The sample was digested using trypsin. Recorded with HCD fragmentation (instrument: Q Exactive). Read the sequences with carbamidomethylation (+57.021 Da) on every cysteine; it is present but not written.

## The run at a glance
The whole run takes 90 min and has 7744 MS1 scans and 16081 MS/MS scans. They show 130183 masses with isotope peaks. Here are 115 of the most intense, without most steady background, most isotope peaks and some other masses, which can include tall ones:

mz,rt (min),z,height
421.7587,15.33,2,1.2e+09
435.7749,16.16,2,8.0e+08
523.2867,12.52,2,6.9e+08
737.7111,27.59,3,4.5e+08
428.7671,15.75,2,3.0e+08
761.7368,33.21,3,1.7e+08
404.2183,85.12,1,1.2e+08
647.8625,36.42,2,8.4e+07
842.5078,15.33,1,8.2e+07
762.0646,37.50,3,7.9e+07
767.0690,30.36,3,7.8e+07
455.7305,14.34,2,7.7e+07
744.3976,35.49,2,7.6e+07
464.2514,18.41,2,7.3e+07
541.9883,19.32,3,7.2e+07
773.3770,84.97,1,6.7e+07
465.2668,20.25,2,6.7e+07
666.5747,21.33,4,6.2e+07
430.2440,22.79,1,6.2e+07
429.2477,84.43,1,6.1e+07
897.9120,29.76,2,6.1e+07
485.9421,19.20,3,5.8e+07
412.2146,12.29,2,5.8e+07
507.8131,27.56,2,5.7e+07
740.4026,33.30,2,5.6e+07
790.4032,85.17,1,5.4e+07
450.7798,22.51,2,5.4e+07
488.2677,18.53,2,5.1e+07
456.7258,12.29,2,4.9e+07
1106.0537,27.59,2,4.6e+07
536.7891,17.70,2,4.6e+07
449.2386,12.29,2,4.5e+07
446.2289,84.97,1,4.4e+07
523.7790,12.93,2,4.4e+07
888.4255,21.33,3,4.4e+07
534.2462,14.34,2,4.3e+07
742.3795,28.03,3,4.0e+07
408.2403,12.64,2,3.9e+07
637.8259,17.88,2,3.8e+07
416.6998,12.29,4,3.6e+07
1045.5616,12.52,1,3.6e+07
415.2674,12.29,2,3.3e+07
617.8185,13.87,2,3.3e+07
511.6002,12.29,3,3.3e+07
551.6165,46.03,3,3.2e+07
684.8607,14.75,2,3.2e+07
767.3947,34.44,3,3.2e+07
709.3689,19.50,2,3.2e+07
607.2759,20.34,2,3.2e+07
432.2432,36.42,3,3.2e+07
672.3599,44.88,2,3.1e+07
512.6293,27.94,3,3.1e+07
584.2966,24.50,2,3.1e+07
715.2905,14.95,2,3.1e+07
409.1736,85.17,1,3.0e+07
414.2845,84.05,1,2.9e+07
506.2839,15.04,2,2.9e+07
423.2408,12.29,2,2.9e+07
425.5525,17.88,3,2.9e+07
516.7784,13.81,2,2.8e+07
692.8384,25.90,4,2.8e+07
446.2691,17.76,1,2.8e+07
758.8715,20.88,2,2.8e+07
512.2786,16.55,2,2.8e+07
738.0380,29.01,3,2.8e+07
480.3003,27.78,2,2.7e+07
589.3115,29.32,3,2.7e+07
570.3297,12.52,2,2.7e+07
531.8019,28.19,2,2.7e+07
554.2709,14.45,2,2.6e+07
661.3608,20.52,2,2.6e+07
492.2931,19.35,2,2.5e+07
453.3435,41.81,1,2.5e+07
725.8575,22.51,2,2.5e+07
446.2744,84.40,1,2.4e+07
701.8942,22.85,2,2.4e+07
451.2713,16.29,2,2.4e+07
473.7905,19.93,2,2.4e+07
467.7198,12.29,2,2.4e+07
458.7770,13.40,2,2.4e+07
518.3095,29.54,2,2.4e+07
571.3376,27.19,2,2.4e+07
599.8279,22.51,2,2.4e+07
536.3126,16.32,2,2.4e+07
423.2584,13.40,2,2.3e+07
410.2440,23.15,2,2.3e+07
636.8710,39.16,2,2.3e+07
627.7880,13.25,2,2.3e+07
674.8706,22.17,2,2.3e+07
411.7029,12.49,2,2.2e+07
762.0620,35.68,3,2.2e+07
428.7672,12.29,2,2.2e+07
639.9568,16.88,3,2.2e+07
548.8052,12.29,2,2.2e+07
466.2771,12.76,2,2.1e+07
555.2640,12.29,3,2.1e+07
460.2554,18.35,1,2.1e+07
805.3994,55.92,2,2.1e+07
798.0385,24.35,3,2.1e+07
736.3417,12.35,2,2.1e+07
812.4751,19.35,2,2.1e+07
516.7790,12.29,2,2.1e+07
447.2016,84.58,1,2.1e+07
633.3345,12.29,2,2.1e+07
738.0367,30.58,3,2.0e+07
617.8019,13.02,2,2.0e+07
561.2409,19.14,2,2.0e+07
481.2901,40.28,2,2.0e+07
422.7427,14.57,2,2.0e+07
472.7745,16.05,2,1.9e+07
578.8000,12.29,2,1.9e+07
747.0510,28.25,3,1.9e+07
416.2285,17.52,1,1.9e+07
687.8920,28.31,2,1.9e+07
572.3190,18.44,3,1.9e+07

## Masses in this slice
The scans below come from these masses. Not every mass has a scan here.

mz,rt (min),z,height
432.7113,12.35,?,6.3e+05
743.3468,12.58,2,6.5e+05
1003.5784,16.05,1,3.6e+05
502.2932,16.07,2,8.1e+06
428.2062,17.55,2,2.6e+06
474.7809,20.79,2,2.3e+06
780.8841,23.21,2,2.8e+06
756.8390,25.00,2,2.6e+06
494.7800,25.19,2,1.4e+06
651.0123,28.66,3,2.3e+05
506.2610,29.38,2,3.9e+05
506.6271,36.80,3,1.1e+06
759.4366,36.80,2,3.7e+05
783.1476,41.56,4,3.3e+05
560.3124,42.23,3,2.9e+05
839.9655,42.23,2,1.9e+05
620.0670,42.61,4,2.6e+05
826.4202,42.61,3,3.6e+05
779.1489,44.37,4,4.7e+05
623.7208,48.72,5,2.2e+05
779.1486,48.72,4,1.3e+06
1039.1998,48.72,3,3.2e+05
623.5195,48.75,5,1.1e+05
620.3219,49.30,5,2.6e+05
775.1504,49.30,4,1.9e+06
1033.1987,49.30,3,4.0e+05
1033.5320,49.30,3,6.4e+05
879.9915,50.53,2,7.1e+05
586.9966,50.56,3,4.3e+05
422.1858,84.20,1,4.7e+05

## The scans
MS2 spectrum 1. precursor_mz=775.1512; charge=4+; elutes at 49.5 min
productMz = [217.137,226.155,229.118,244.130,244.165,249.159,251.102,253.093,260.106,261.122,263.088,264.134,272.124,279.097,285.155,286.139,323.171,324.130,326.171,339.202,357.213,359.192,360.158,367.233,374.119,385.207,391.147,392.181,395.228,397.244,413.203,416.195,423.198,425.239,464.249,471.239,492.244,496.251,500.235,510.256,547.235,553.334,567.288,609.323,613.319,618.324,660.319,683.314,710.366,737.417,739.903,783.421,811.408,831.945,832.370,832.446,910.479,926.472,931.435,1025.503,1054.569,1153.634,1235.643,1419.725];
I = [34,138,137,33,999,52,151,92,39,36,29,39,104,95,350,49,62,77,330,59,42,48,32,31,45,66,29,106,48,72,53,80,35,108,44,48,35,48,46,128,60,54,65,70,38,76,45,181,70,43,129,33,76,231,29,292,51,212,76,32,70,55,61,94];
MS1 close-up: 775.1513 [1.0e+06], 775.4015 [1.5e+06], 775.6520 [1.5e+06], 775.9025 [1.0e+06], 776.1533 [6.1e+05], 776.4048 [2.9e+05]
Rank 1: GVQMMLDGVIDYLPSPLDVKPYVAHDPK
P(correct): 0.99
Marked peaks:
- y2+, 244.165
- y3+, 359.192
- y4+, 496.251
- y5+, 567.288
- y8+, 926.472
- y9+, 1054.569
- y10+, 1153.634
- y13++, 739.903
- y14++, 783.421
- y15++, 831.945
- b3+, 285.155
- b4+, 416.195
- b5+, 547.235
- b6+, 660.319
- b8+, 832.370
- b9+, 931.435
- y2-H2O+, 226.155
- y7-H2O+, 811.408
- int. LD, 229.118
- int. DY-CO, 251.102
- int. HD, 253.093
- int. QM, 260.106
- int. PY, 261.122
- int. MM, 263.088
- int. DGV, 272.124
- int. DY, 279.097
- int. LDG, 286.139
- int. AHD, 324.130
- int. PLD, 326.171
- int. MLD, 360.158
- int. LDGV, 385.207
- int. QMM, 391.147
- int. IDY, 392.181
- int. LPSP, 395.228
- int. SPLD, 413.203
- int. VAHD, 423.198
- int. PLDV, 425.239
- int. PSPLD, 510.256
- int. PLDVK, 553.334
- int. PSPLDV, 609.323
- int. PYVAHD, 683.314
- y15++ isotope, 832.446

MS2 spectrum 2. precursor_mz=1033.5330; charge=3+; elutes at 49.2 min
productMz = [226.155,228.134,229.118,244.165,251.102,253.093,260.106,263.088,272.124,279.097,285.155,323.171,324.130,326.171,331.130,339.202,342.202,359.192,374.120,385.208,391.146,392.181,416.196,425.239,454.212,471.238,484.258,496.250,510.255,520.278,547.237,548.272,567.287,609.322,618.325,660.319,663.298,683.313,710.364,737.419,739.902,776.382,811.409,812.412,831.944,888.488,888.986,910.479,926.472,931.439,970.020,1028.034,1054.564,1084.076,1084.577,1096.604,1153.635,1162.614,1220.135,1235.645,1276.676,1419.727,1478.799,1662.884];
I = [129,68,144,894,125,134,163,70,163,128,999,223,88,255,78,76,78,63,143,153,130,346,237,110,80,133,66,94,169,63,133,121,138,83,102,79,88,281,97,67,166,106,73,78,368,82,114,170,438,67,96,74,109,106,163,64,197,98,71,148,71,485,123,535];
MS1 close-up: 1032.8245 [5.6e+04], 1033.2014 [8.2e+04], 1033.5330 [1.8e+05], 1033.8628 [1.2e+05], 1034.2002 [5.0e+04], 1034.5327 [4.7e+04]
Rank 1: GVQMMLDGVIDYLPSPLDVKPYVAHDPK with an M+1 precursor
P(correct): 0.99
Marked peaks:
- y2+, 244.165
- y3+, 359.192
- y4+, 496.250
- y5+, 567.287
- y8+, 926.472
- y9+, 1054.564
- y10+, 1153.635
- y13+, 1478.799
- y13++, 739.902
- y15+, 1662.884
- y15++, 831.944
- y16++, 888.488
- y17++, 970.020
- y19++, 1084.076
- b3+, 285.155
- b4+, 416.196
- b5+, 547.237
- b6+, 660.319
- b9+, 931.439
- y2-H2O+, 226.155
- y7-H2O+, 811.409
- int. VQ, 228.134
- int. LD, 229.118
- int. DY-CO, 251.102
- int. HD, 253.093
- int. QM, 260.106
- int. MM, 263.088
- int. DGV, 272.124
- int. DY, 279.097
- int. AHD, 324.130
- int. PLD, 326.171
- int. LDGV, 385.208
- int. QMM, 391.146
- int. IDY, 392.181
- int. PLDV, 425.239
- int. YVAH, 471.238
- int. PSPLD, 510.255
- int. PSPLDV, 609.322
- int. PYVAHD, 683.313
- y7-H2O+ isotope, 812.412
- y16++ isotope, 888.986
- y19++ isotope, 1084.577

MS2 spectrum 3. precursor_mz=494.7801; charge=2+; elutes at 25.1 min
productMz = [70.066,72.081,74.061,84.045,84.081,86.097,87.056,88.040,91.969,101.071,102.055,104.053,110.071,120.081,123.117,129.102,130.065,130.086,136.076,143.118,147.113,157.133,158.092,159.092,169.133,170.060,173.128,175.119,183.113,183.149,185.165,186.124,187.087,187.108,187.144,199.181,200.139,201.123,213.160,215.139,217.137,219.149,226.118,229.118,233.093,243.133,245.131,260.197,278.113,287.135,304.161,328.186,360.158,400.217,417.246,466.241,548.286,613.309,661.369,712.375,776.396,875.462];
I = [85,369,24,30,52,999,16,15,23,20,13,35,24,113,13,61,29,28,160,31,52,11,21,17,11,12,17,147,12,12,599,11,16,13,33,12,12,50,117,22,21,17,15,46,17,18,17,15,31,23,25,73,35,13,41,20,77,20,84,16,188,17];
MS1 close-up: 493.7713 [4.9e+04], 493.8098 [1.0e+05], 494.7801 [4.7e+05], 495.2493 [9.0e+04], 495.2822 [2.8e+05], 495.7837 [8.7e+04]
Rank 1: unknown

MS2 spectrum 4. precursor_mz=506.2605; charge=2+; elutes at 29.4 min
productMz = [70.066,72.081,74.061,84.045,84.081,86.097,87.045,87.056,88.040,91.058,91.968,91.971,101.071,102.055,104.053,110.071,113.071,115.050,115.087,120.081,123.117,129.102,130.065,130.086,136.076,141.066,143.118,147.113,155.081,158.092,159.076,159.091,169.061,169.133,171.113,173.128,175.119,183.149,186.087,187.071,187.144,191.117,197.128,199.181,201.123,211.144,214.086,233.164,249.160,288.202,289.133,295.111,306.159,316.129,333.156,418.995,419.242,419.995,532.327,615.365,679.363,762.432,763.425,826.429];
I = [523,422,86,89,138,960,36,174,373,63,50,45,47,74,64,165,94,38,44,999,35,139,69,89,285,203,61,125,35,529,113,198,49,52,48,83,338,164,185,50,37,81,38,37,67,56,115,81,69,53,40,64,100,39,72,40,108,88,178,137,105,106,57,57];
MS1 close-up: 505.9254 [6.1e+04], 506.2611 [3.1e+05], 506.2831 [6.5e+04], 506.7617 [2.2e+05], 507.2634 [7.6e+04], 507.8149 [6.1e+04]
Rank 1: NAFM[Oxidation]LLMR
P(correct): 0.99
Marked peaks:
- y1+, 175.119
- y2+, 306.159
- y3+, 419.242
- y4+, 532.327
- y5+, 679.363
- y6+, 826.429
- b2+, 186.087
- b3+, 333.156
- y2-NH3+, 289.133
- y5-CH4SO+, 615.365
- y6-CH4SO+, 762.432
- b2-NH3+, 169.061
- b3-NH3+, 316.129
- a1+, 87.056
- a2+, 158.092
- int. FM[Oxidation], 295.111
- L/I immonium, 86.097
- M immonium, 104.053
- F immonium, 120.081

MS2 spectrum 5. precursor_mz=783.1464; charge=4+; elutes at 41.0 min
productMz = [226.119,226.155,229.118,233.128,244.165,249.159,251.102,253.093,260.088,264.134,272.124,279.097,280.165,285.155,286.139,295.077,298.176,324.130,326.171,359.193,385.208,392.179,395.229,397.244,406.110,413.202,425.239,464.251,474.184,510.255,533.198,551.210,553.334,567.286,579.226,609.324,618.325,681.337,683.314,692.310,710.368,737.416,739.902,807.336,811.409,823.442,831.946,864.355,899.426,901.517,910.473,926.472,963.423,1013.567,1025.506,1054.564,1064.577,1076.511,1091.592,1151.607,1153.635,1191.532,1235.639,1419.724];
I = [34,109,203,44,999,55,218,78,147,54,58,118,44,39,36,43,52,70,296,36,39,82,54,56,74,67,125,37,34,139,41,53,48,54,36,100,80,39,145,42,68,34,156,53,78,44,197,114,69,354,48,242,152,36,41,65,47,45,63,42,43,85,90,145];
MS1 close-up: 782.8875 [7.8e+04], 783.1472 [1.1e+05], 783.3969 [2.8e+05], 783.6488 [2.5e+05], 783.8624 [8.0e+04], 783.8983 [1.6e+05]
Relative to scan 1, the neutral mass is about 31.98 Da heavier. Shared peaks include that scan's y2+, y3+, y5+, y8+, y9+, y10+, y13++ and y15++. Moved by the same mass: that scan's b5+ to 579.226, b6+ to 692.310, b8+ to 864.355, b9+ to 963.423.
Rank 1: GVQM[Oxidation]M[Oxidation]LDGVIDYLPSPLDVKPYVAHDPK
P(correct): 0.99
Marked peaks:
- y2+, 244.165
- y3+, 359.193
- y5+, 567.286
- y8+, 926.472
- y9+, 1054.564
- y10+, 1153.635
- y13++, 739.902
- y15++, 831.946
- b3+, 285.155
- b5+, 579.226
- b6+, 692.310
- b7+, 807.336
- b8+, 864.355
- b9+, 963.423
- b10+, 1076.511
- b11+, 1191.532
- y2-H2O+, 226.155
- y7-H2O+, 811.409
- b9-CH4SO+, 899.426
- int. DGV, 272.124
- int. LPS-H2O, 280.165
- int. LDG, 286.139
- int. LPS, 298.176
- int. AHD, 324.130
- int. PLD, 326.171
- int. LDGV, 385.208
- int. IDY, 392.179
- int. LPSP, 395.229
- int. SPLD, 413.202
- int. PLDV, 425.239
- int. PSPLD, 510.255
- int. PLDVK, 553.334
- int. PSPLDV, 609.324
- int. PYVAHD, 683.314

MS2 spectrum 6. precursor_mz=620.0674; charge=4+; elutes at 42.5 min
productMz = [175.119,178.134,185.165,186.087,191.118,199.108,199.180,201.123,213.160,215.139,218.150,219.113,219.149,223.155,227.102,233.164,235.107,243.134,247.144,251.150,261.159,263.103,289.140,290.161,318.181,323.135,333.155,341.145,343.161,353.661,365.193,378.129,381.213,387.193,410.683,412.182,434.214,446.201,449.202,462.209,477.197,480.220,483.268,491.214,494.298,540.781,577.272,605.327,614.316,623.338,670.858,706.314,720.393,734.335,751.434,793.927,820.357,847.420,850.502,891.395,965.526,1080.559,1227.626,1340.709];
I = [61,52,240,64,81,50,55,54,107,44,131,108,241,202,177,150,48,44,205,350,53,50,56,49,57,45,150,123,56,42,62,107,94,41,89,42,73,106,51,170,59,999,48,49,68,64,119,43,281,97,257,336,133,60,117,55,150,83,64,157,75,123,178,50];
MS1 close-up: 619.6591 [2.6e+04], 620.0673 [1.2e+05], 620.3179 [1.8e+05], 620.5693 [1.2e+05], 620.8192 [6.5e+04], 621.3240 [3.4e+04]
Rank 1: HLGGDPENAFVIFDDVKEIYAK
P(correct): 0.99
Marked peaks:
- y2+, 218.150
- y3+, 381.213
- y4+, 494.298
- y5+, 623.338
- y6+, 751.434
- y7+, 850.502
- y8+, 965.526
- y8++, 483.268
- y9+, 1080.559
- y9++, 540.781
- y10+, 1227.626
- y10++, 614.316
- y11+, 1340.709
- y11++, 670.858
- y12++, 720.393
- y13++, 793.927
- b2+, 251.150
- b4+, 365.193
- b5+, 480.220
- b6+, 577.272
- b6++, 289.140
- b7+, 706.314
- b7++, 353.661
- b8+, 820.357
- b8++, 410.683
- b9+, 891.395
- b9++, 446.201
- y2-NH3+, 201.123
- y5-H2O+, 605.327
- b3-H2O+, 290.161
- b5-H2O+, 462.209
- a2+, 223.155
- int. VI-CO, 185.165
- int. NA, 186.087
- int. AF-CO, 191.118
- int. PE-CO, 199.108
- int. VI, 213.160
- int. EI-CO, 215.139
- int. AF, 219.113
- int. FV-CO, 219.149
- int. PE, 227.102
- int. IF-CO, 233.164
- int. YA, 235.107
- int. EI, 243.134
- int. FV, 247.144
- int. IF, 261.159
- int. FD, 263.103
- int. AFV, 318.181
- int. PEN-H2O, 323.135
- int. NAF, 333.155
- int. PEN, 341.145
- int. LGGD, 343.161
- int. FDD, 378.129
- int. PENA, 412.182
- int. FDDV, 477.197
- int. IFDD, 491.214

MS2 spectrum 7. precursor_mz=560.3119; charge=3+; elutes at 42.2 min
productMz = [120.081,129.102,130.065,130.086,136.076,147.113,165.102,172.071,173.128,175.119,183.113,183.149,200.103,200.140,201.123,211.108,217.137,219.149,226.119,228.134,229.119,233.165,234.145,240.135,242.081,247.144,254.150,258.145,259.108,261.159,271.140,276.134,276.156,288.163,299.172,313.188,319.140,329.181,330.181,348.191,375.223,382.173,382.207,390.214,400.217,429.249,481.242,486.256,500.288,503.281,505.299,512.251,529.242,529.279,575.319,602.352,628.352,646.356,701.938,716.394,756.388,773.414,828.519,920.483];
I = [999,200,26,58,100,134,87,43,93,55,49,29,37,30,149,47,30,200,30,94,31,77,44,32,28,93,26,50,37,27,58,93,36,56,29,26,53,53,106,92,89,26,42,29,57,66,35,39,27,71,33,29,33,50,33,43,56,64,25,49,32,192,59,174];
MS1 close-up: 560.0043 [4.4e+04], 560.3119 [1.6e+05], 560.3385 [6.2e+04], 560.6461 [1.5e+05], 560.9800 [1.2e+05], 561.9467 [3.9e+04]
Rank 1: FVTVQALFGNVQVEK
P(correct): 0.99
Marked peaks:
- y1+, 147.113
- y2+, 276.156
- y3+, 375.223
- y4+, 503.281
- y5+, 602.352
- y6+, 716.394
- y7+, 773.414
- y8+, 920.483
- b2+, 247.144
- b3+, 348.191
- b5+, 575.319
- b6+, 646.356
- y1-H2O+, 129.102
- y1-NH3+, 130.086
- y2-H2O+, 258.145
- y4-NH3+, 486.256
- y7-NH3+, 756.388
- b3-H2O+, 330.181
- b4-H2O+, 429.249
- a2+, 219.149
- int. GN, 172.071
- int. VT-CO, 173.128
- int. VT-H2O, 183.113
- int. QA, 200.103
- int. VQ-CO, 200.140
- int. VT, 201.123
- int. VE-H2O, 211.108
- int. VQ, 228.134
- int. VE, 229.119
- int. LF-CO, 233.165
- int. LF, 261.159
- int. GNV, 271.140
- int. VQA, 299.172
- int. QAL, 313.188
- int. FGN, 319.140
- int. TVQ, 329.181
- int. TVQA, 400.217
- F immonium, 120.081

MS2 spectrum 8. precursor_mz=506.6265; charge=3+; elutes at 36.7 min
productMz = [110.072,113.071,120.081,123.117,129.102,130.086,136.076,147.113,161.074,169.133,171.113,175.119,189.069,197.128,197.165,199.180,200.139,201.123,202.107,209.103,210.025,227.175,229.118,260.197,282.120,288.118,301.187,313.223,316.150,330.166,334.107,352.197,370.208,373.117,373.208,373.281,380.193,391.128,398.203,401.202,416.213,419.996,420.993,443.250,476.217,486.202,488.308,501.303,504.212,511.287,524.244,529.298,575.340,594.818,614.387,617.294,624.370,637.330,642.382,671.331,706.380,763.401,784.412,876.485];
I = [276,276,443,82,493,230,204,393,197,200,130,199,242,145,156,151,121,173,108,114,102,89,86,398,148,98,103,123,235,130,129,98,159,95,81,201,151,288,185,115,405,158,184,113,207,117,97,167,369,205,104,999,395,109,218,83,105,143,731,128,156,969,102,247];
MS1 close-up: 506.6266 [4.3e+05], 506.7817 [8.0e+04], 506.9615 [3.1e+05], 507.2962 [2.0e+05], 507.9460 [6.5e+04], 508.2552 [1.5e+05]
Rank 1: KASD[Methyl]ILLGMSDIIK
P(correct): 0.80
Alternative assignments: K[Methyl]ASDILLGMSDIIK, 0.10; none of these, 0.10
Too few site-determining ions to place the modification firmly.
Marked peaks (first sequence):
- y1+, 147.113
- y2+, 260.197
- y3+, 373.281
- y4+, 488.308
- y5+, 575.340
- y6+, 706.380
- y7+, 763.401
- y8+, 876.485
- b2+, 200.139
- b4+, 416.213
- b5+, 529.298
- b6+, 642.382
- y1-H2O+, 129.102
- y1-NH3+, 130.086
- b4-H2O+, 398.203
- b5-H2O+, 511.287
- b6-H2O+, 624.370
- a5+, 501.303
- a6+, 614.387
- int. GM-CO, 161.074
- int. LG, 171.113
- int. GM, 189.069
- int. IL-CO, 199.180
- int. DI-CO, 201.123
- int. IL, 227.175
- int. DI, 229.118
- int. ASD[Methyl], 288.118
- int. SDI, 316.150
- int. SD[Methyl]I, 330.166
- int. MSD, 334.107
- int. GMSD, 391.128
- int. ASD[Methyl]I, 401.202
- int. SD[Methyl]IL, 443.250

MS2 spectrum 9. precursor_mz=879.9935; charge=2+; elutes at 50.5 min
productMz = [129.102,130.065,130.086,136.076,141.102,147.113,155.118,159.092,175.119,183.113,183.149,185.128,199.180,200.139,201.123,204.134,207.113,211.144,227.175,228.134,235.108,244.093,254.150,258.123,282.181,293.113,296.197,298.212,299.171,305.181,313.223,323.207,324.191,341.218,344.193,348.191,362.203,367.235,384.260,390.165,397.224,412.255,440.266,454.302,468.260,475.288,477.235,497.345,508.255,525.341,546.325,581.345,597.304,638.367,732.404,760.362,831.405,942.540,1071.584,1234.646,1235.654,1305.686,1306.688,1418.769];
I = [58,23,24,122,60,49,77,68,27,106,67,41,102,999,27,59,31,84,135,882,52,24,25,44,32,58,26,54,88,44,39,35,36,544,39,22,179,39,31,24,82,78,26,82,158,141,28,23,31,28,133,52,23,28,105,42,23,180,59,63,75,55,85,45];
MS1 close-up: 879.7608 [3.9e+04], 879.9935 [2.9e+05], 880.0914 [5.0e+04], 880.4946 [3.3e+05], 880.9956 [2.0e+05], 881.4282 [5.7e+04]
Rank 1: NIILAYEPIWAIGTGK
P(correct): 0.99
Marked peaks:
- y1+, 147.113
- y2+, 204.134
- y3+, 305.181
- y4+, 362.203
- y5+, 475.288
- y6+, 546.325
- y7+, 732.404
- y9+, 942.540
- y10+, 1071.584
- y11+, 1234.646
- y12+, 1305.686
- y13+, 1418.769
- b2+, 228.134
- b3+, 341.218
- b4+, 454.302
- b5+, 525.341
- y1-H2O+, 129.102
- y1-NH3+, 130.086
- y4-H2O+, 344.193
- b3-H2O+, 323.207
- b3-NH3+, 324.191
- a2+, 200.139
- a3+, 313.223
- a5+, 497.345
- int. PI-CO, 183.149
- int. LA, 185.128
- int. II-CO, 199.180
- int. AY-CO, 207.113
- int. PI, 211.144
- int. II, 227.175
- int. AY, 235.108
- int. WA, 258.123
- int. YE, 293.113
- int. ILA, 298.212
- int. LAY, 348.191
- int. YEP, 390.165
- int. PIW, 397.224
- int. PIWA, 468.260
- int. LAYE, 477.235
- int. PIWAI, 581.345
- int. PIWAIG, 638.367
- Y immonium, 136.076
- W immonium, 159.092
- y11+ isotope, 1235.654
- y12+ isotope, 1306.688

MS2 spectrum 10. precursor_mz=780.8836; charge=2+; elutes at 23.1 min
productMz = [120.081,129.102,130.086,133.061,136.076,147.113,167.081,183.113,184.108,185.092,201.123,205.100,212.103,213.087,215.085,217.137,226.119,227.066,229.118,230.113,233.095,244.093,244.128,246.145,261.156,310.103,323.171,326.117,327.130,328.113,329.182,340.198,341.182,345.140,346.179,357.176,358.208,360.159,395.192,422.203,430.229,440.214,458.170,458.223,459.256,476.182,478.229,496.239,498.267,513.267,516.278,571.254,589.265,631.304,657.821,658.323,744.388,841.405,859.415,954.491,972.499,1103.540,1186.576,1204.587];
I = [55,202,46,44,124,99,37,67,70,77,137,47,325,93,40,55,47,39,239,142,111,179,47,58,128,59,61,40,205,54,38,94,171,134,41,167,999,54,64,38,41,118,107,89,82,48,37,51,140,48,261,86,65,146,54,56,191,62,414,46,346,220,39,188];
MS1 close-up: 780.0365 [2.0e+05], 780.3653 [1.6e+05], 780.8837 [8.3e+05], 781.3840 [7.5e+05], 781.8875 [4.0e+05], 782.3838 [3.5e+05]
Rank 1: IDQTMIDLDGTPNK
P(correct): 0.99
Marked peaks:
- y1+, 147.113
- y2+, 261.156
- y3+, 358.208
- y4+, 459.256
- y5+, 516.278
- y6+, 631.304
- y7+, 744.388
- y8+, 859.415
- y9+, 972.499
- y10+, 1103.540
- y11+, 1204.587
- b2+, 229.118
- b3+, 357.176
- b4+, 458.223
- b5+, 589.265
- y1-H2O+, 129.102
- y1-NH3+, 130.086
- y2-NH3+, 244.128
- y3-H2O+, 340.198
- y3-NH3+, 341.182
- y5-H2O+, 498.267
- y8-H2O+, 841.405
- y9-H2O+, 954.491
- y11-H2O+, 1186.576
- y12-H2O++, 657.821
- b4-H2O+, 440.214
- b5-H2O+, 571.254
- a2+, 201.123
- a3+, 329.182
- a4+, 430.229
- int. PN-CO, 184.108
- int. TM-CO, 205.100
- int. PN, 212.103
- int. TM-H2O, 215.085
- int. QT, 230.113
- int. TM, 233.095
- int. DQ, 244.093
- int. DQT-H2O, 327.130
- int. DQT, 345.140
- int. TMI, 346.179
- int. MID, 360.159
- int. DQTM, 476.182
- y12-H2O++ isotope, 658.323

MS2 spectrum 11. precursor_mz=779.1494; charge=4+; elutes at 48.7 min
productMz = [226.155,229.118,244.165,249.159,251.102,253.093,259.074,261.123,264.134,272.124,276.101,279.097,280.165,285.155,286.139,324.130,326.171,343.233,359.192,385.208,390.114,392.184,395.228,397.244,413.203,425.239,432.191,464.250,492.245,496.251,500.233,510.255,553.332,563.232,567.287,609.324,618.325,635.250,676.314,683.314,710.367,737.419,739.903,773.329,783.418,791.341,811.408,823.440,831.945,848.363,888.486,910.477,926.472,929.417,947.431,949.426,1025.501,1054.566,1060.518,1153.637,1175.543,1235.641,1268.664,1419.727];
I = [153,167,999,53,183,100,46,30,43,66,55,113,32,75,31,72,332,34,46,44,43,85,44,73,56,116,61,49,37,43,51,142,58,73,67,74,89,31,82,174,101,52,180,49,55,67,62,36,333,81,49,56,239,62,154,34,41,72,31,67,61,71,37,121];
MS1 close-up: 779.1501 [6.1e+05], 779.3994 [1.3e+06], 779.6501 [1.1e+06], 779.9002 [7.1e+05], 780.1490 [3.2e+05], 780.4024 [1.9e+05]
Relative to scan 5, this peptide measures about 15.99 Da lighter. Recurring here: scan 5's y2+, y3+, y5+, y8+, y9+, y10+, y13++ and y15++. Shifted by that mass: scan 5's b5+ to 563.232, b6+ to 676.314, b7+ to 791.341, b8+ to 848.363, b9+ to 947.431.
Rank 1: GVQM[Oxidation]MLDGVIDYLPSPLDVKPYVAHDPK
P(correct): 0.90
Alternative assignments: GVQMM[Oxidation]LDGVIDYLPSPLDVKPYVAHDPK, 0.05
Too few site-determining ions to place the modification firmly.
Marked peaks (first sequence):
- y2+, 244.165
- y3+, 359.192
- y4+, 496.251
- y5+, 567.287
- y8+, 926.472
- y9+, 1054.566
- y10+, 1153.637
- y11+, 1268.664
- y13++, 739.903
- y14++, 783.418
- y15++, 831.945
- y16++, 888.486
- b3+, 285.155
- b4+, 432.191
- b5+, 563.232
- b6+, 676.314
- b7+, 791.341
- b8+, 848.363
- b9+, 947.431
- b10+, 1060.518
- b11+, 1175.543
- y2-H2O+, 226.155
- y7-H2O+, 811.408
- b7-H2O+, 773.329
- b9-H2O+, 929.417
- int. LD, 229.118
- int. DY-CO, 251.102
- int. HD, 253.093
- int. PY, 261.123
- int. DGV, 272.124
- int. QM[Oxidation], 276.101
- int. DY, 279.097
- int. LDG, 286.139
- int. AHD, 324.130
- int. PLD, 326.171
- int. LDGV, 385.208
- int. IDY, 392.184
- int. LPSP, 395.228
- int. SPLD, 413.203
- int. PLDV, 425.239
- int. PSPLD, 510.255
- int. PLDVK, 553.332
- int. PSPLDV, 609.324
- int. PYVAHD, 683.314

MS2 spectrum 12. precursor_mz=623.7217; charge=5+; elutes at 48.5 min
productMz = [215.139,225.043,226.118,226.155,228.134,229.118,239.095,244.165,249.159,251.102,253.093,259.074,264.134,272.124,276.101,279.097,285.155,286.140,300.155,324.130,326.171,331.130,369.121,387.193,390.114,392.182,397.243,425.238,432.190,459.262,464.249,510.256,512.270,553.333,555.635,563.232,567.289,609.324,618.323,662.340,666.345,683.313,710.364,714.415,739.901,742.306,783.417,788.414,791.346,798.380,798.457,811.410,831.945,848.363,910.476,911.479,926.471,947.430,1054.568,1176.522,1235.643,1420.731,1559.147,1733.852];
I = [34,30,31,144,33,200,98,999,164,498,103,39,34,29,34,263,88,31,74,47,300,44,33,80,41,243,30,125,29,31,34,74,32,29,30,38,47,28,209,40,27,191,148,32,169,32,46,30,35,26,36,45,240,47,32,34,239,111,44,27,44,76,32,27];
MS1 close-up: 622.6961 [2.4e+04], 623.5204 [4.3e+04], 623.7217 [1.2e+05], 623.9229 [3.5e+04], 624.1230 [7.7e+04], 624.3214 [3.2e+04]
Rank 1: GVQM[Oxidation]MLDGVIDYLPSPLDVKPYVAHDPK with an M+1 precursor
P(correct): 0.90
Alternative assignments: GVQMM[Oxidation]LDGVIDYLPSPLDVKPYVAHDPK with an M+1 precursor, 0.05
Too few site-determining ions to place the modification firmly.
Marked peaks (first sequence):
- y2+, 244.165
- y5+, 567.289
- y8+, 926.471
- y9+, 1054.568
- y13++, 739.901
- y14++, 783.417
- y15++, 831.945
- b3+, 285.155
- b4+, 432.190
- b5+, 563.232
- b7+, 791.346
- b8+, 848.363
- b9+, 947.430
- y2-H2O+, 226.155
- y7-H2O+, 811.410
- int. DGV, 272.124
- int. LDG, 286.140
- int. AHD, 324.130
- int. PLD, 326.171
- int. IDY, 392.182
- int. PLDV, 425.238
- int. PSPLD, 510.256
- int. PLDVK, 553.333
- int. PSPLDV, 609.324
- int. PYVAHD, 683.313

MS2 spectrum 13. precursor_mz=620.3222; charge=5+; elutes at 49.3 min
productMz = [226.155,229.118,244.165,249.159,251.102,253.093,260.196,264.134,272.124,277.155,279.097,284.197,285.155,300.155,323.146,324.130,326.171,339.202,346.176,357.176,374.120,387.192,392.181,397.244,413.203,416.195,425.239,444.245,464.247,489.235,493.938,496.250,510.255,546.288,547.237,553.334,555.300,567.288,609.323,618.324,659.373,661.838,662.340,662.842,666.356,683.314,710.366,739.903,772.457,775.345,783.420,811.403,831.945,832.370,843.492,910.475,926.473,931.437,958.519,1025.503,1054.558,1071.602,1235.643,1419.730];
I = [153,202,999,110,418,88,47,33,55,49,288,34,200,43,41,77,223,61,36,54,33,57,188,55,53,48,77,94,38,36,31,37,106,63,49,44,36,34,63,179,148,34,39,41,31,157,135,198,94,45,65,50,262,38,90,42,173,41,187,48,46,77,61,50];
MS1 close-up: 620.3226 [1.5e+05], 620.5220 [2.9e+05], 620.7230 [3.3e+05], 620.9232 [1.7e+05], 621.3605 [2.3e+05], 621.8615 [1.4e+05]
The same neutral mass as scan 1, in a different charge state and at about the same time. Shared peaks include scan 1's y2+, y4+, y5+, y8+, y9+, y13++, y14++ and y15++.
Rank 1: GVQMMLDGVIDYLPSPLDVKPYVAHDPK
P(correct): 0.99
Marked peaks:
- y2+, 244.165
- y4+, 496.250
- y5+, 567.288
- y6+, 666.356
- y8+, 926.473
- y9+, 1054.558
- y13++, 739.903
- y14++, 783.420
- y15++, 831.945
- b3+, 285.155
- b4+, 416.195
- b5+, 547.237
- b7+, 775.345
- b8+, 832.370
- b9+, 931.437
- y2-H2O+, 226.155
- y7-H2O+, 811.403
- int. DGV, 272.124
- int. AHD, 324.130
- int. PLD, 326.171
- int. IDY, 392.181
- int. SPLD, 413.203
- int. PLDV, 425.239
- int. DYLP, 489.235
- int. PSPLD, 510.255
- int. PLDVK, 553.334
- int. PSPLDV, 609.323
- int. PYVAHD, 683.314

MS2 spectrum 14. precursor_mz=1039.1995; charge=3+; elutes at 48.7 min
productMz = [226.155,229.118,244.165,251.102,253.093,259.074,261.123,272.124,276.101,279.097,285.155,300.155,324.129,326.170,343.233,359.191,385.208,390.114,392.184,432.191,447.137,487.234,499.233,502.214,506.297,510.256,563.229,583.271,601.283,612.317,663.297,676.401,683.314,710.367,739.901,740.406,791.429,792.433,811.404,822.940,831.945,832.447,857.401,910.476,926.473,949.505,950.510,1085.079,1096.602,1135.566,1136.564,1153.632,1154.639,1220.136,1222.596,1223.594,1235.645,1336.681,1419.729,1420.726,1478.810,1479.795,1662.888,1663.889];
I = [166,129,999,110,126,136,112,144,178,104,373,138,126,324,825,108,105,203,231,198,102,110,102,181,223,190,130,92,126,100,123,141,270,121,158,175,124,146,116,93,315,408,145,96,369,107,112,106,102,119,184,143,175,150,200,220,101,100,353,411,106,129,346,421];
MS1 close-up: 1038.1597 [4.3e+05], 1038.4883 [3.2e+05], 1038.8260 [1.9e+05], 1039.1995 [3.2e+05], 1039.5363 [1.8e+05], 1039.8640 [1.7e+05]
Rank 1: GVQM[Oxidation]MLDGVIDYLPSPLDVKPYVAHDPK with an M+2 precursor
P(correct): 0.85
Alternative assignments: GVQMM[Oxidation]LDGVIDYLPSPLDVKPYVAHDPK with an M+2 precursor, 0.05
Too few site-determining ions to place the modification firmly.
Marked peaks (first sequence):
- y2+, 244.165
- y3+, 359.191
- y8+, 926.473
- y10+, 1153.632
- y13+, 1478.810
- y13++, 739.901
- y15+, 1662.888
- y15++, 831.945
- b3+, 285.155
- b4+, 432.191
- b5+, 563.229
- y2-H2O+, 226.155
- y7-H2O+, 811.404
- y15-H2O++, 822.940
- b5-CH4SO+, 499.233
- b6-CH4SO+, 612.317
- int. DGV, 272.124
- int. AHD, 324.129
- int. PLD, 326.170
- int. LDGV, 385.208
- int. IDY, 392.184
- int. PSPLD, 510.256
- int. PYVAHD, 683.314
- y13++ isotope, 740.406
- y15++ isotope, 832.447
- y10+ isotope, 1154.639
- y15+ isotope, 1663.889

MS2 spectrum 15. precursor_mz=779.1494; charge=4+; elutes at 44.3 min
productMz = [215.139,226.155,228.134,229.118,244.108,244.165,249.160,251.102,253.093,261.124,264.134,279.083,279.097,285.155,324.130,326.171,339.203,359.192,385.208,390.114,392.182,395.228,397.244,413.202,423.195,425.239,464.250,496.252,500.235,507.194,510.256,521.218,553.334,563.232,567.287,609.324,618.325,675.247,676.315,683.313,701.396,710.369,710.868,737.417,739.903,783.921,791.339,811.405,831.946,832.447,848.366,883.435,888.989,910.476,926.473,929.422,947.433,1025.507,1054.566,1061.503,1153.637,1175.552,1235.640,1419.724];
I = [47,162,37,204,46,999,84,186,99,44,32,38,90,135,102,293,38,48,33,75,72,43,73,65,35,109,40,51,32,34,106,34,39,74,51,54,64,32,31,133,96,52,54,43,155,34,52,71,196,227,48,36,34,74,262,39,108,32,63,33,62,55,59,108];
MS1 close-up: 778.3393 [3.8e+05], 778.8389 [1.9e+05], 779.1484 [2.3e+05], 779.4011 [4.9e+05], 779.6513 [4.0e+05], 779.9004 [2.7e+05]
Same precursor as scan 11, but 4 min earlier. A modification may sit on another residue here, which would move the fragments between the two sites. The peaks in common include that scan's y3+, y4+, y5+, y8+, y9+, y10+, y13++ and y15++.
Rank 1: GVQMM[Oxidation]LDGVIDYLPSPLDVKPYVAHDPK
P(correct): 0.60
Alternative assignments: GVQM[Oxidation]MLDGVIDYLPSPLDVKPYVAHDPK, 0.35
Too few site-determining ions to place the modification firmly.
Marked peaks (first sequence):
- y2+, 244.165
- y3+, 359.192
- y4+, 496.252
- y5+, 567.287
- y8+, 926.473
- y9+, 1054.566
- y10+, 1153.637
- y13++, 739.903
- y15++, 831.946
- b3+, 285.155
- b5+, 563.232
- b6+, 676.315
- b7+, 791.339
- b8+, 848.366
- b9+, 947.433
- b11+, 1175.552
- y2-H2O+, 226.155
- y7-H2O+, 811.405
- b9-CH4SO+, 883.435
- b9-H2O+, 929.422
- int. VQ, 228.134
- int. LD, 229.118
- int. DY-CO, 251.102
- int. HD, 253.093
- int. M[Oxidation]L, 261.124
- int. MM[Oxidation], 279.083
- int. DY, 279.097
- int. AHD, 324.130
- int. PLD, 326.171
- int. LDGV, 385.208
- int. IDY, 392.182
- int. LPSP, 395.228
- int. SPLD, 413.202
- int. VAHD, 423.195
- int. PLDV, 425.239
- int. MM[Oxidation]LD, 507.194
- int. PSPLD, 510.256
- int. PLDVK, 553.334
- int. PSPLDV, 609.324
- int. PYVAHD, 683.313
- y15++ isotope, 832.447

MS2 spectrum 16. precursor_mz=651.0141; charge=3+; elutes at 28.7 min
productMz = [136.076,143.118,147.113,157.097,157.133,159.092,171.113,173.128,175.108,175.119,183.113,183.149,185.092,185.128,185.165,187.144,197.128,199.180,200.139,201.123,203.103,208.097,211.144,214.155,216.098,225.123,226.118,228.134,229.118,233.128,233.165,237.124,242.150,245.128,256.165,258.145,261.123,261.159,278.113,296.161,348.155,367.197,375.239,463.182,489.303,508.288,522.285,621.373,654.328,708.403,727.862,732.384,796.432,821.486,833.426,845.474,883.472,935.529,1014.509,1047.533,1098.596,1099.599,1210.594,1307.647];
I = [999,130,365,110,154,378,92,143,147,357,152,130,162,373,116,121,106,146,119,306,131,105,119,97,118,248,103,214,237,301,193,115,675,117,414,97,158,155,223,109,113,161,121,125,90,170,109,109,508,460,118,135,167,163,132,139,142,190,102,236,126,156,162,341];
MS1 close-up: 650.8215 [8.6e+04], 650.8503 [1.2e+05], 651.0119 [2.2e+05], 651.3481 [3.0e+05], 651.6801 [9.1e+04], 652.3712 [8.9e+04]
Rank 1: IQLAAFPYSDIQDDKVK
P(correct): 0.99
Marked peaks:
- y1+, 147.113
- y4+, 489.303
- y6+, 732.384
- y7+, 845.474
- y9+, 1047.533
- y10+, 1210.594
- y11+, 1307.647
- y11++, 654.328
- y12++, 727.862
- b2+, 242.150
- b2-NH3+, 225.123
- a2+, 214.155
- int. LAA, 256.165
- int. PYS, 348.155
- int. PYSD, 463.182
- Y immonium, 136.076

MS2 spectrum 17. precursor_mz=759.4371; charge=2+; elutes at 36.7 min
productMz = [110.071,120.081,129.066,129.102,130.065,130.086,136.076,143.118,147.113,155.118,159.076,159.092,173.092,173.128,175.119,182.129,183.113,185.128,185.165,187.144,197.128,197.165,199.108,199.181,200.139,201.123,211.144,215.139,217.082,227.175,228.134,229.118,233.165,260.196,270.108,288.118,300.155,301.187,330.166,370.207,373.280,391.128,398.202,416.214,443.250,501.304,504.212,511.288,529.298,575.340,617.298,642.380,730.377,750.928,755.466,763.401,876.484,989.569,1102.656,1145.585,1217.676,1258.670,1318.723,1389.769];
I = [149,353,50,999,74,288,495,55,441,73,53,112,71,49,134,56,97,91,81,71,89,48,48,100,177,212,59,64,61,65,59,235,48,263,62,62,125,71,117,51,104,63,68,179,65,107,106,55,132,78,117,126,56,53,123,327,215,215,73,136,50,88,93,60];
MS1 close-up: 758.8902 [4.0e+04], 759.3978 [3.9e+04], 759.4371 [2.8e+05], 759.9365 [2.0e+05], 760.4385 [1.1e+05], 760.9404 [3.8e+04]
Rank 1: none found

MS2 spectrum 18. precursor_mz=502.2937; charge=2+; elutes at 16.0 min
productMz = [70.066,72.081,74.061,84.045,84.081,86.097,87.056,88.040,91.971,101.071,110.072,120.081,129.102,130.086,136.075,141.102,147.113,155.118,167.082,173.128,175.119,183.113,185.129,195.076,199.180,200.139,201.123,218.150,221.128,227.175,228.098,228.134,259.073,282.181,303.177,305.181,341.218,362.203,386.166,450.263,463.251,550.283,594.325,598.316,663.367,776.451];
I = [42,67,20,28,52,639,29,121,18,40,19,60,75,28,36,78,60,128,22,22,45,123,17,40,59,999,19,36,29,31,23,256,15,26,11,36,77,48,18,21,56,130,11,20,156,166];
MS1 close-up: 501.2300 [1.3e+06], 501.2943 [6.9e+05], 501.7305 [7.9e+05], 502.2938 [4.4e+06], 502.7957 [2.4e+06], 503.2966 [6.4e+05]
Rank 1: NILLSTGSAK
P(correct): 0.99
Marked peaks:
- y1+, 147.113
- y2+, 218.150
- y3+, 305.181
- y4+, 362.203
- y5+, 463.251
- y6+, 550.283
- y7+, 663.367
- y8+, 776.451
- b2+, 228.134
- b3+, 341.218
- y1-H2O+, 129.102
- y1-NH3+, 130.086
- y2-NH3+, 201.123
- a1+, 87.056
- a2+, 200.139
- int. IL-CO, 199.180
- int. IL, 227.175
- T immonium, 74.061
- K-NH3 immonium, 84.081
- L/I immonium, 86.097

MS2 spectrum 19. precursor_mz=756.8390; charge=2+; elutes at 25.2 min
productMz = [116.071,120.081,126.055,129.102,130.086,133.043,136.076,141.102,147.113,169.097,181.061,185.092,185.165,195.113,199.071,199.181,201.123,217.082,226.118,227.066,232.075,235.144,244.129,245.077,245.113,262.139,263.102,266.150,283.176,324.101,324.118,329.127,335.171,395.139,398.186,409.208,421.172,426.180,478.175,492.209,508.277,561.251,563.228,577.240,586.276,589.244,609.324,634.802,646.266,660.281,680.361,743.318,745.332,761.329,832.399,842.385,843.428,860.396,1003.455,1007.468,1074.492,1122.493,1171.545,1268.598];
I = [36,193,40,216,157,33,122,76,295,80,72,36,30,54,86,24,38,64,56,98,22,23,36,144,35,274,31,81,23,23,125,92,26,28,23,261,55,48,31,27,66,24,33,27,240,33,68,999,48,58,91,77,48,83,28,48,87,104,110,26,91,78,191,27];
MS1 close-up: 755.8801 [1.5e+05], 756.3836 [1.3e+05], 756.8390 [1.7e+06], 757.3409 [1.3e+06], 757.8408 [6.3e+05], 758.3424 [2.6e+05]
Rank 1: EDPPACYATVFDK
P(correct): 0.99
Marked peaks:
- y1+, 147.113
- y2+, 262.139
- y3+, 409.208
- y4+, 508.277
- y5+, 609.324
- y6+, 680.361
- y7+, 843.428
- y8+, 1003.455
- y9+, 1074.492
- y10+, 1171.545
- y10++, 586.276
- y11+, 1268.598
- y11++, 634.802
- b2+, 245.077
- y1-H2O+, 129.102
- y1-NH3+, 130.086
- y2-H2O+, 244.129
- y2-NH3+, 245.113
- b2-H2O+, 227.066
- b3-H2O+, 324.118
- b4-H2O+, 421.172
- b5-H2O+, 492.209
- a2+, 217.082
- int. PA-CO, 141.102
- int. PA, 169.097
- int. PP, 195.113
- int. TV, 201.123
- int. AC, 232.075
- int. FD, 263.102
- int. PPA, 266.150
- int. CY, 324.101
- int. PAC, 329.127
- int. ACY, 395.139
- int. PPAC, 426.180
- int. PACYA, 563.228
- int. PPACY, 589.244
- int. PPACYA, 660.281
- F immonium, 120.081
- C(cam) immonium, 133.043
- Y immonium, 136.076

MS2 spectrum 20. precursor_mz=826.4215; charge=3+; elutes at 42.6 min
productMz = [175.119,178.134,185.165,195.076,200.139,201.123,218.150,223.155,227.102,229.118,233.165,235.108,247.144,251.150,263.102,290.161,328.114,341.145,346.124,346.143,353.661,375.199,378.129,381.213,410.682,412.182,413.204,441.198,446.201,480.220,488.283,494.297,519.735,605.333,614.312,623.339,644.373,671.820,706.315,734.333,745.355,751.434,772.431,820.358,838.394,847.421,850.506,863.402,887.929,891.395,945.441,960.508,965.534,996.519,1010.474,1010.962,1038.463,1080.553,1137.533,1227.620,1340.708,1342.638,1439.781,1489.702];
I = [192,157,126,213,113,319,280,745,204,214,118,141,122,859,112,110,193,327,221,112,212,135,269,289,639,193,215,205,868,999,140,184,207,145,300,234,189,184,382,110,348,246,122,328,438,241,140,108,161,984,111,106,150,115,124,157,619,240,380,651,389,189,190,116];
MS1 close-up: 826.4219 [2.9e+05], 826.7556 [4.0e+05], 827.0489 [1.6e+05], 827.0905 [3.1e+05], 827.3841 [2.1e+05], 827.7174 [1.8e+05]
Same neutral mass as scan 6, at another charge and at about the same time. Shared peaks include that scan's y5+, y6+, y7+, y8+, y9+, y10+, y10++ and y11+.
Rank 1: HLGGDPENAFVIFDDVKEIYAK
P(correct): 0.99
Marked peaks:
- y2+, 218.150
- y3+, 381.213
- y4+, 494.297
- y5+, 623.339
- y6+, 751.434
- y7+, 850.506
- y8+, 965.534
- y9+, 1080.553
- y10+, 1227.620
- y10++, 614.312
- y11+, 1340.708
- y12+, 1439.781
- b2+, 251.150
- b5+, 480.220
- b7+, 706.315
- b7++, 353.661
- b8+, 820.358
- b8++, 410.682
- b9+, 891.395
- b9++, 446.201
- b10+, 1038.463
- b10++, 519.735
- b11+, 1137.533
- y2-H2O+, 200.139
- y2-NH3+, 201.123
- y5-H2O+, 605.333
- b3-H2O+, 290.161
- a2+, 223.155
- a9+, 863.402
- a10+, 1010.474
- int. PE, 227.102
- int. YA, 235.108
- int. FV, 247.144
- int. FD, 263.102
- int. PEN, 341.145
- int. FDD, 378.129
- int. PENA, 412.182

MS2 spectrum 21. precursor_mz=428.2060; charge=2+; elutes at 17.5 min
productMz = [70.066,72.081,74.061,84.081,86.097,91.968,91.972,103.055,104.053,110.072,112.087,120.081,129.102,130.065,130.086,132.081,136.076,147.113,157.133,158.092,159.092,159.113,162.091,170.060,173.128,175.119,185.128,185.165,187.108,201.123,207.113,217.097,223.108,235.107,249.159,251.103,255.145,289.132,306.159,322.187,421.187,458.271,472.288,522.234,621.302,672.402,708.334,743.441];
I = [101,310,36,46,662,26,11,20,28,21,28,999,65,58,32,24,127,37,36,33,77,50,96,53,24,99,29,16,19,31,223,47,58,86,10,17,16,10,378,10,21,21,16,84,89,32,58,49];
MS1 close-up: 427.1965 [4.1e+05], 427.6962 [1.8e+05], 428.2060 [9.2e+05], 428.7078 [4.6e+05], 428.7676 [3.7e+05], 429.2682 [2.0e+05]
Rank 1: FSVTDMR
P(correct): 0.99
Marked peaks:
- y1+, 175.119
- y2+, 306.159
- y3+, 421.187
- y4+, 522.234
- y5+, 621.302
- y6+, 708.334
- b2+, 235.107
- y1-NH3+, 158.092
- y2-NH3+, 289.132
- b2-H2O+, 217.097
- a2+, 207.113
- int. SV-CO, 159.113
- int. VT-CO, 173.128
- int. SV, 187.108
- int. VT, 201.123
- V immonium, 72.081
- T immonium, 74.061
- M immonium, 104.053
- R-NH3 immonium, 112.087
- F immonium, 120.081

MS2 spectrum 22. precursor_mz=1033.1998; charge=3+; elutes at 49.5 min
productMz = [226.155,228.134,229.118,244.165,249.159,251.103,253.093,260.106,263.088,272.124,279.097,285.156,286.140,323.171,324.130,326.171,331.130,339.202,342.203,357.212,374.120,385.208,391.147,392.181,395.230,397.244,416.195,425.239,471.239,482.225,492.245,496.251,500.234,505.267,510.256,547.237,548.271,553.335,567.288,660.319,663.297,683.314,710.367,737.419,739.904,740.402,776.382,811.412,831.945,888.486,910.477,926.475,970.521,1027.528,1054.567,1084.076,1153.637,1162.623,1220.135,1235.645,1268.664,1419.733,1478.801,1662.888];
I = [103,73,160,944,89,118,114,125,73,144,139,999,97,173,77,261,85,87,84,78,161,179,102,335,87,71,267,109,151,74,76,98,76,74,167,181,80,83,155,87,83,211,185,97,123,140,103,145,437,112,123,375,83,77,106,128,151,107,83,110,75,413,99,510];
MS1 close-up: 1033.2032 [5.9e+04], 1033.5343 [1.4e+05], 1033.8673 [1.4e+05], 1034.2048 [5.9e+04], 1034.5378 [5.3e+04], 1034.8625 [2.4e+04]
Same neutral mass as scan 1, in a different charge state and at about the same time. The peaks in common include scan 1's y2+, y4+, y5+, y8+, y9+, y10+, y13++ and y15++.
Rank 1: GVQMMLDGVIDYLPSPLDVKPYVAHDPK
P(correct): 0.99
Marked peaks:
- y2+, 244.165
- y4+, 496.251
- y5+, 567.288
- y8+, 926.475
- y9+, 1054.567
- y10+, 1153.637
- y11+, 1268.664
- y13+, 1478.801
- y13++, 739.904
- y15+, 1662.888
- y15++, 831.945
- y16++, 888.486
- y18++, 1027.528
- y19++, 1084.076
- b3+, 285.156
- b4+, 416.195
- b5+, 547.237
- b6+, 660.319
- y2-H2O+, 226.155
- y7-H2O+, 811.412
- int. VQ, 228.134
- int. LD, 229.118
- int. DY-CO, 251.103
- int. HD, 253.093
- int. QM, 260.106
- int. MM, 263.088
- int. DGV, 272.124
- int. DY, 279.097
- int. LDG, 286.140
- int. AHD, 324.130
- int. PLD, 326.171
- int. LDGV, 385.208
- int. QMM, 391.147
- int. IDY, 392.181
- int. LPSP, 395.230
- int. PLDV, 425.239
- int. IDYL, 505.267
- int. PSPLD, 510.256
- int. PLDVK, 553.335
- int. PYVAHD, 683.314
- y13++ isotope, 740.402

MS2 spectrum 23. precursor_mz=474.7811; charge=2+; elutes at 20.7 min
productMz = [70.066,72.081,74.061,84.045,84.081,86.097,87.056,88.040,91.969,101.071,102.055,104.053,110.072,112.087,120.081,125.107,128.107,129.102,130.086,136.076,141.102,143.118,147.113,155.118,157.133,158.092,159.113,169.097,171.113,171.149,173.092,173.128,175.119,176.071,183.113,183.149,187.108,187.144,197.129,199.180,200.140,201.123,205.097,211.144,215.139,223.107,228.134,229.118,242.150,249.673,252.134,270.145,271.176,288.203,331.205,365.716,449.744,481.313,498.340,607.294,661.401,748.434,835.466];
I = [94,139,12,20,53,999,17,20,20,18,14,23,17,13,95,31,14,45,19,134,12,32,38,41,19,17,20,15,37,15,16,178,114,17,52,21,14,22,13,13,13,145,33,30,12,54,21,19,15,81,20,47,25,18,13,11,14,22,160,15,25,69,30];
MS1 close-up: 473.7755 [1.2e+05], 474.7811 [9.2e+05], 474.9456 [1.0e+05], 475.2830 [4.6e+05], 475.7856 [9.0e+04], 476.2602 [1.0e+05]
Rank 1: LSSYPLLR
P(correct): 0.99
Marked peaks:
- y1+, 175.119
- y2+, 288.203
- y4+, 498.340
- y4++, 249.673
- y5+, 661.401
- y5++, 331.205
- y6+, 748.434
- y7+, 835.466
- b2+, 201.123
- y1-NH3+, 158.092
- y2-NH3+, 271.176
- y4-NH3+, 481.313
- y6-H2O++, 365.716
- b2-H2O+, 183.113
- b3-H2O+, 270.145
- a2+, 173.128
- int. PL-CO, 183.149
- int. PL, 211.144
- P immonium, 70.066
- L/I immonium, 86.097
- R-NH3 immonium, 112.087
- Y immonium, 136.076

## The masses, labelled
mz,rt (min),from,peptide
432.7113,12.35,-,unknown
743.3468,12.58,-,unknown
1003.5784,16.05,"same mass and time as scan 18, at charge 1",NILLSTGSAK
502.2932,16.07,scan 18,NILLSTGSAK
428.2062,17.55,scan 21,FSVTDMR
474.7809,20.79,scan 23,LSSYPLLR
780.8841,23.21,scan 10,IDQTMIDLDGTPNK
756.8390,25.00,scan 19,EDPPACYATVFDK
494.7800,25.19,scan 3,unknown
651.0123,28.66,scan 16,IQLAAFPYSDIQDDKVK
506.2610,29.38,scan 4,NAFM[Oxidation]LLMR
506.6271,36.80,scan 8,KASD[Methyl]ILLGMSDIIK (site uncertain)
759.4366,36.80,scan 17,unknown
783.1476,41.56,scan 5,GVQM[Oxidation]M[Oxidation]LDGVIDYLPSPLDVKPYVAHDPK
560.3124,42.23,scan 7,FVTVQALFGNVQVEK
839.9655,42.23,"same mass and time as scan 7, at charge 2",FVTVQALFGNVQVEK
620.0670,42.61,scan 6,HLGGDPENAFVIFDDVKEIYAK
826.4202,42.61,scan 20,HLGGDPENAFVIFDDVKEIYAK
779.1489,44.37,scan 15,GVQMM[Oxidation]LDGVIDYLPSPLDVKPYVAHDPK (site uncertain)
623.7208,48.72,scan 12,GVQM[Oxidation]MLDGVIDYLPSPLDVKPYVAHDPK with an M+1 precursor (site uncertain)
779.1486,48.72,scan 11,GVQM[Oxidation]MLDGVIDYLPSPLDVKPYVAHDPK (site uncertain)
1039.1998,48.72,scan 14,GVQM[Oxidation]MLDGVIDYLPSPLDVKPYVAHDPK with an M+2 precursor (site uncertain)
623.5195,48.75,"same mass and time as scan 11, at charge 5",GVQM[Oxidation]MLDGVIDYLPSPLDVKPYVAHDPK (site uncertain)
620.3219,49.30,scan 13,GVQMMLDGVIDYLPSPLDVKPYVAHDPK
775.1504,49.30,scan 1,GVQMMLDGVIDYLPSPLDVKPYVAHDPK
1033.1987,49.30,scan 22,GVQMMLDGVIDYLPSPLDVKPYVAHDPK
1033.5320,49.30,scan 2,GVQMMLDGVIDYLPSPLDVKPYVAHDPK with an M+1 precursor
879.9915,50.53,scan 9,NIILAYEPIWAIGTGK
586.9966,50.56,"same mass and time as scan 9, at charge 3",NIILAYEPIWAIGTGK
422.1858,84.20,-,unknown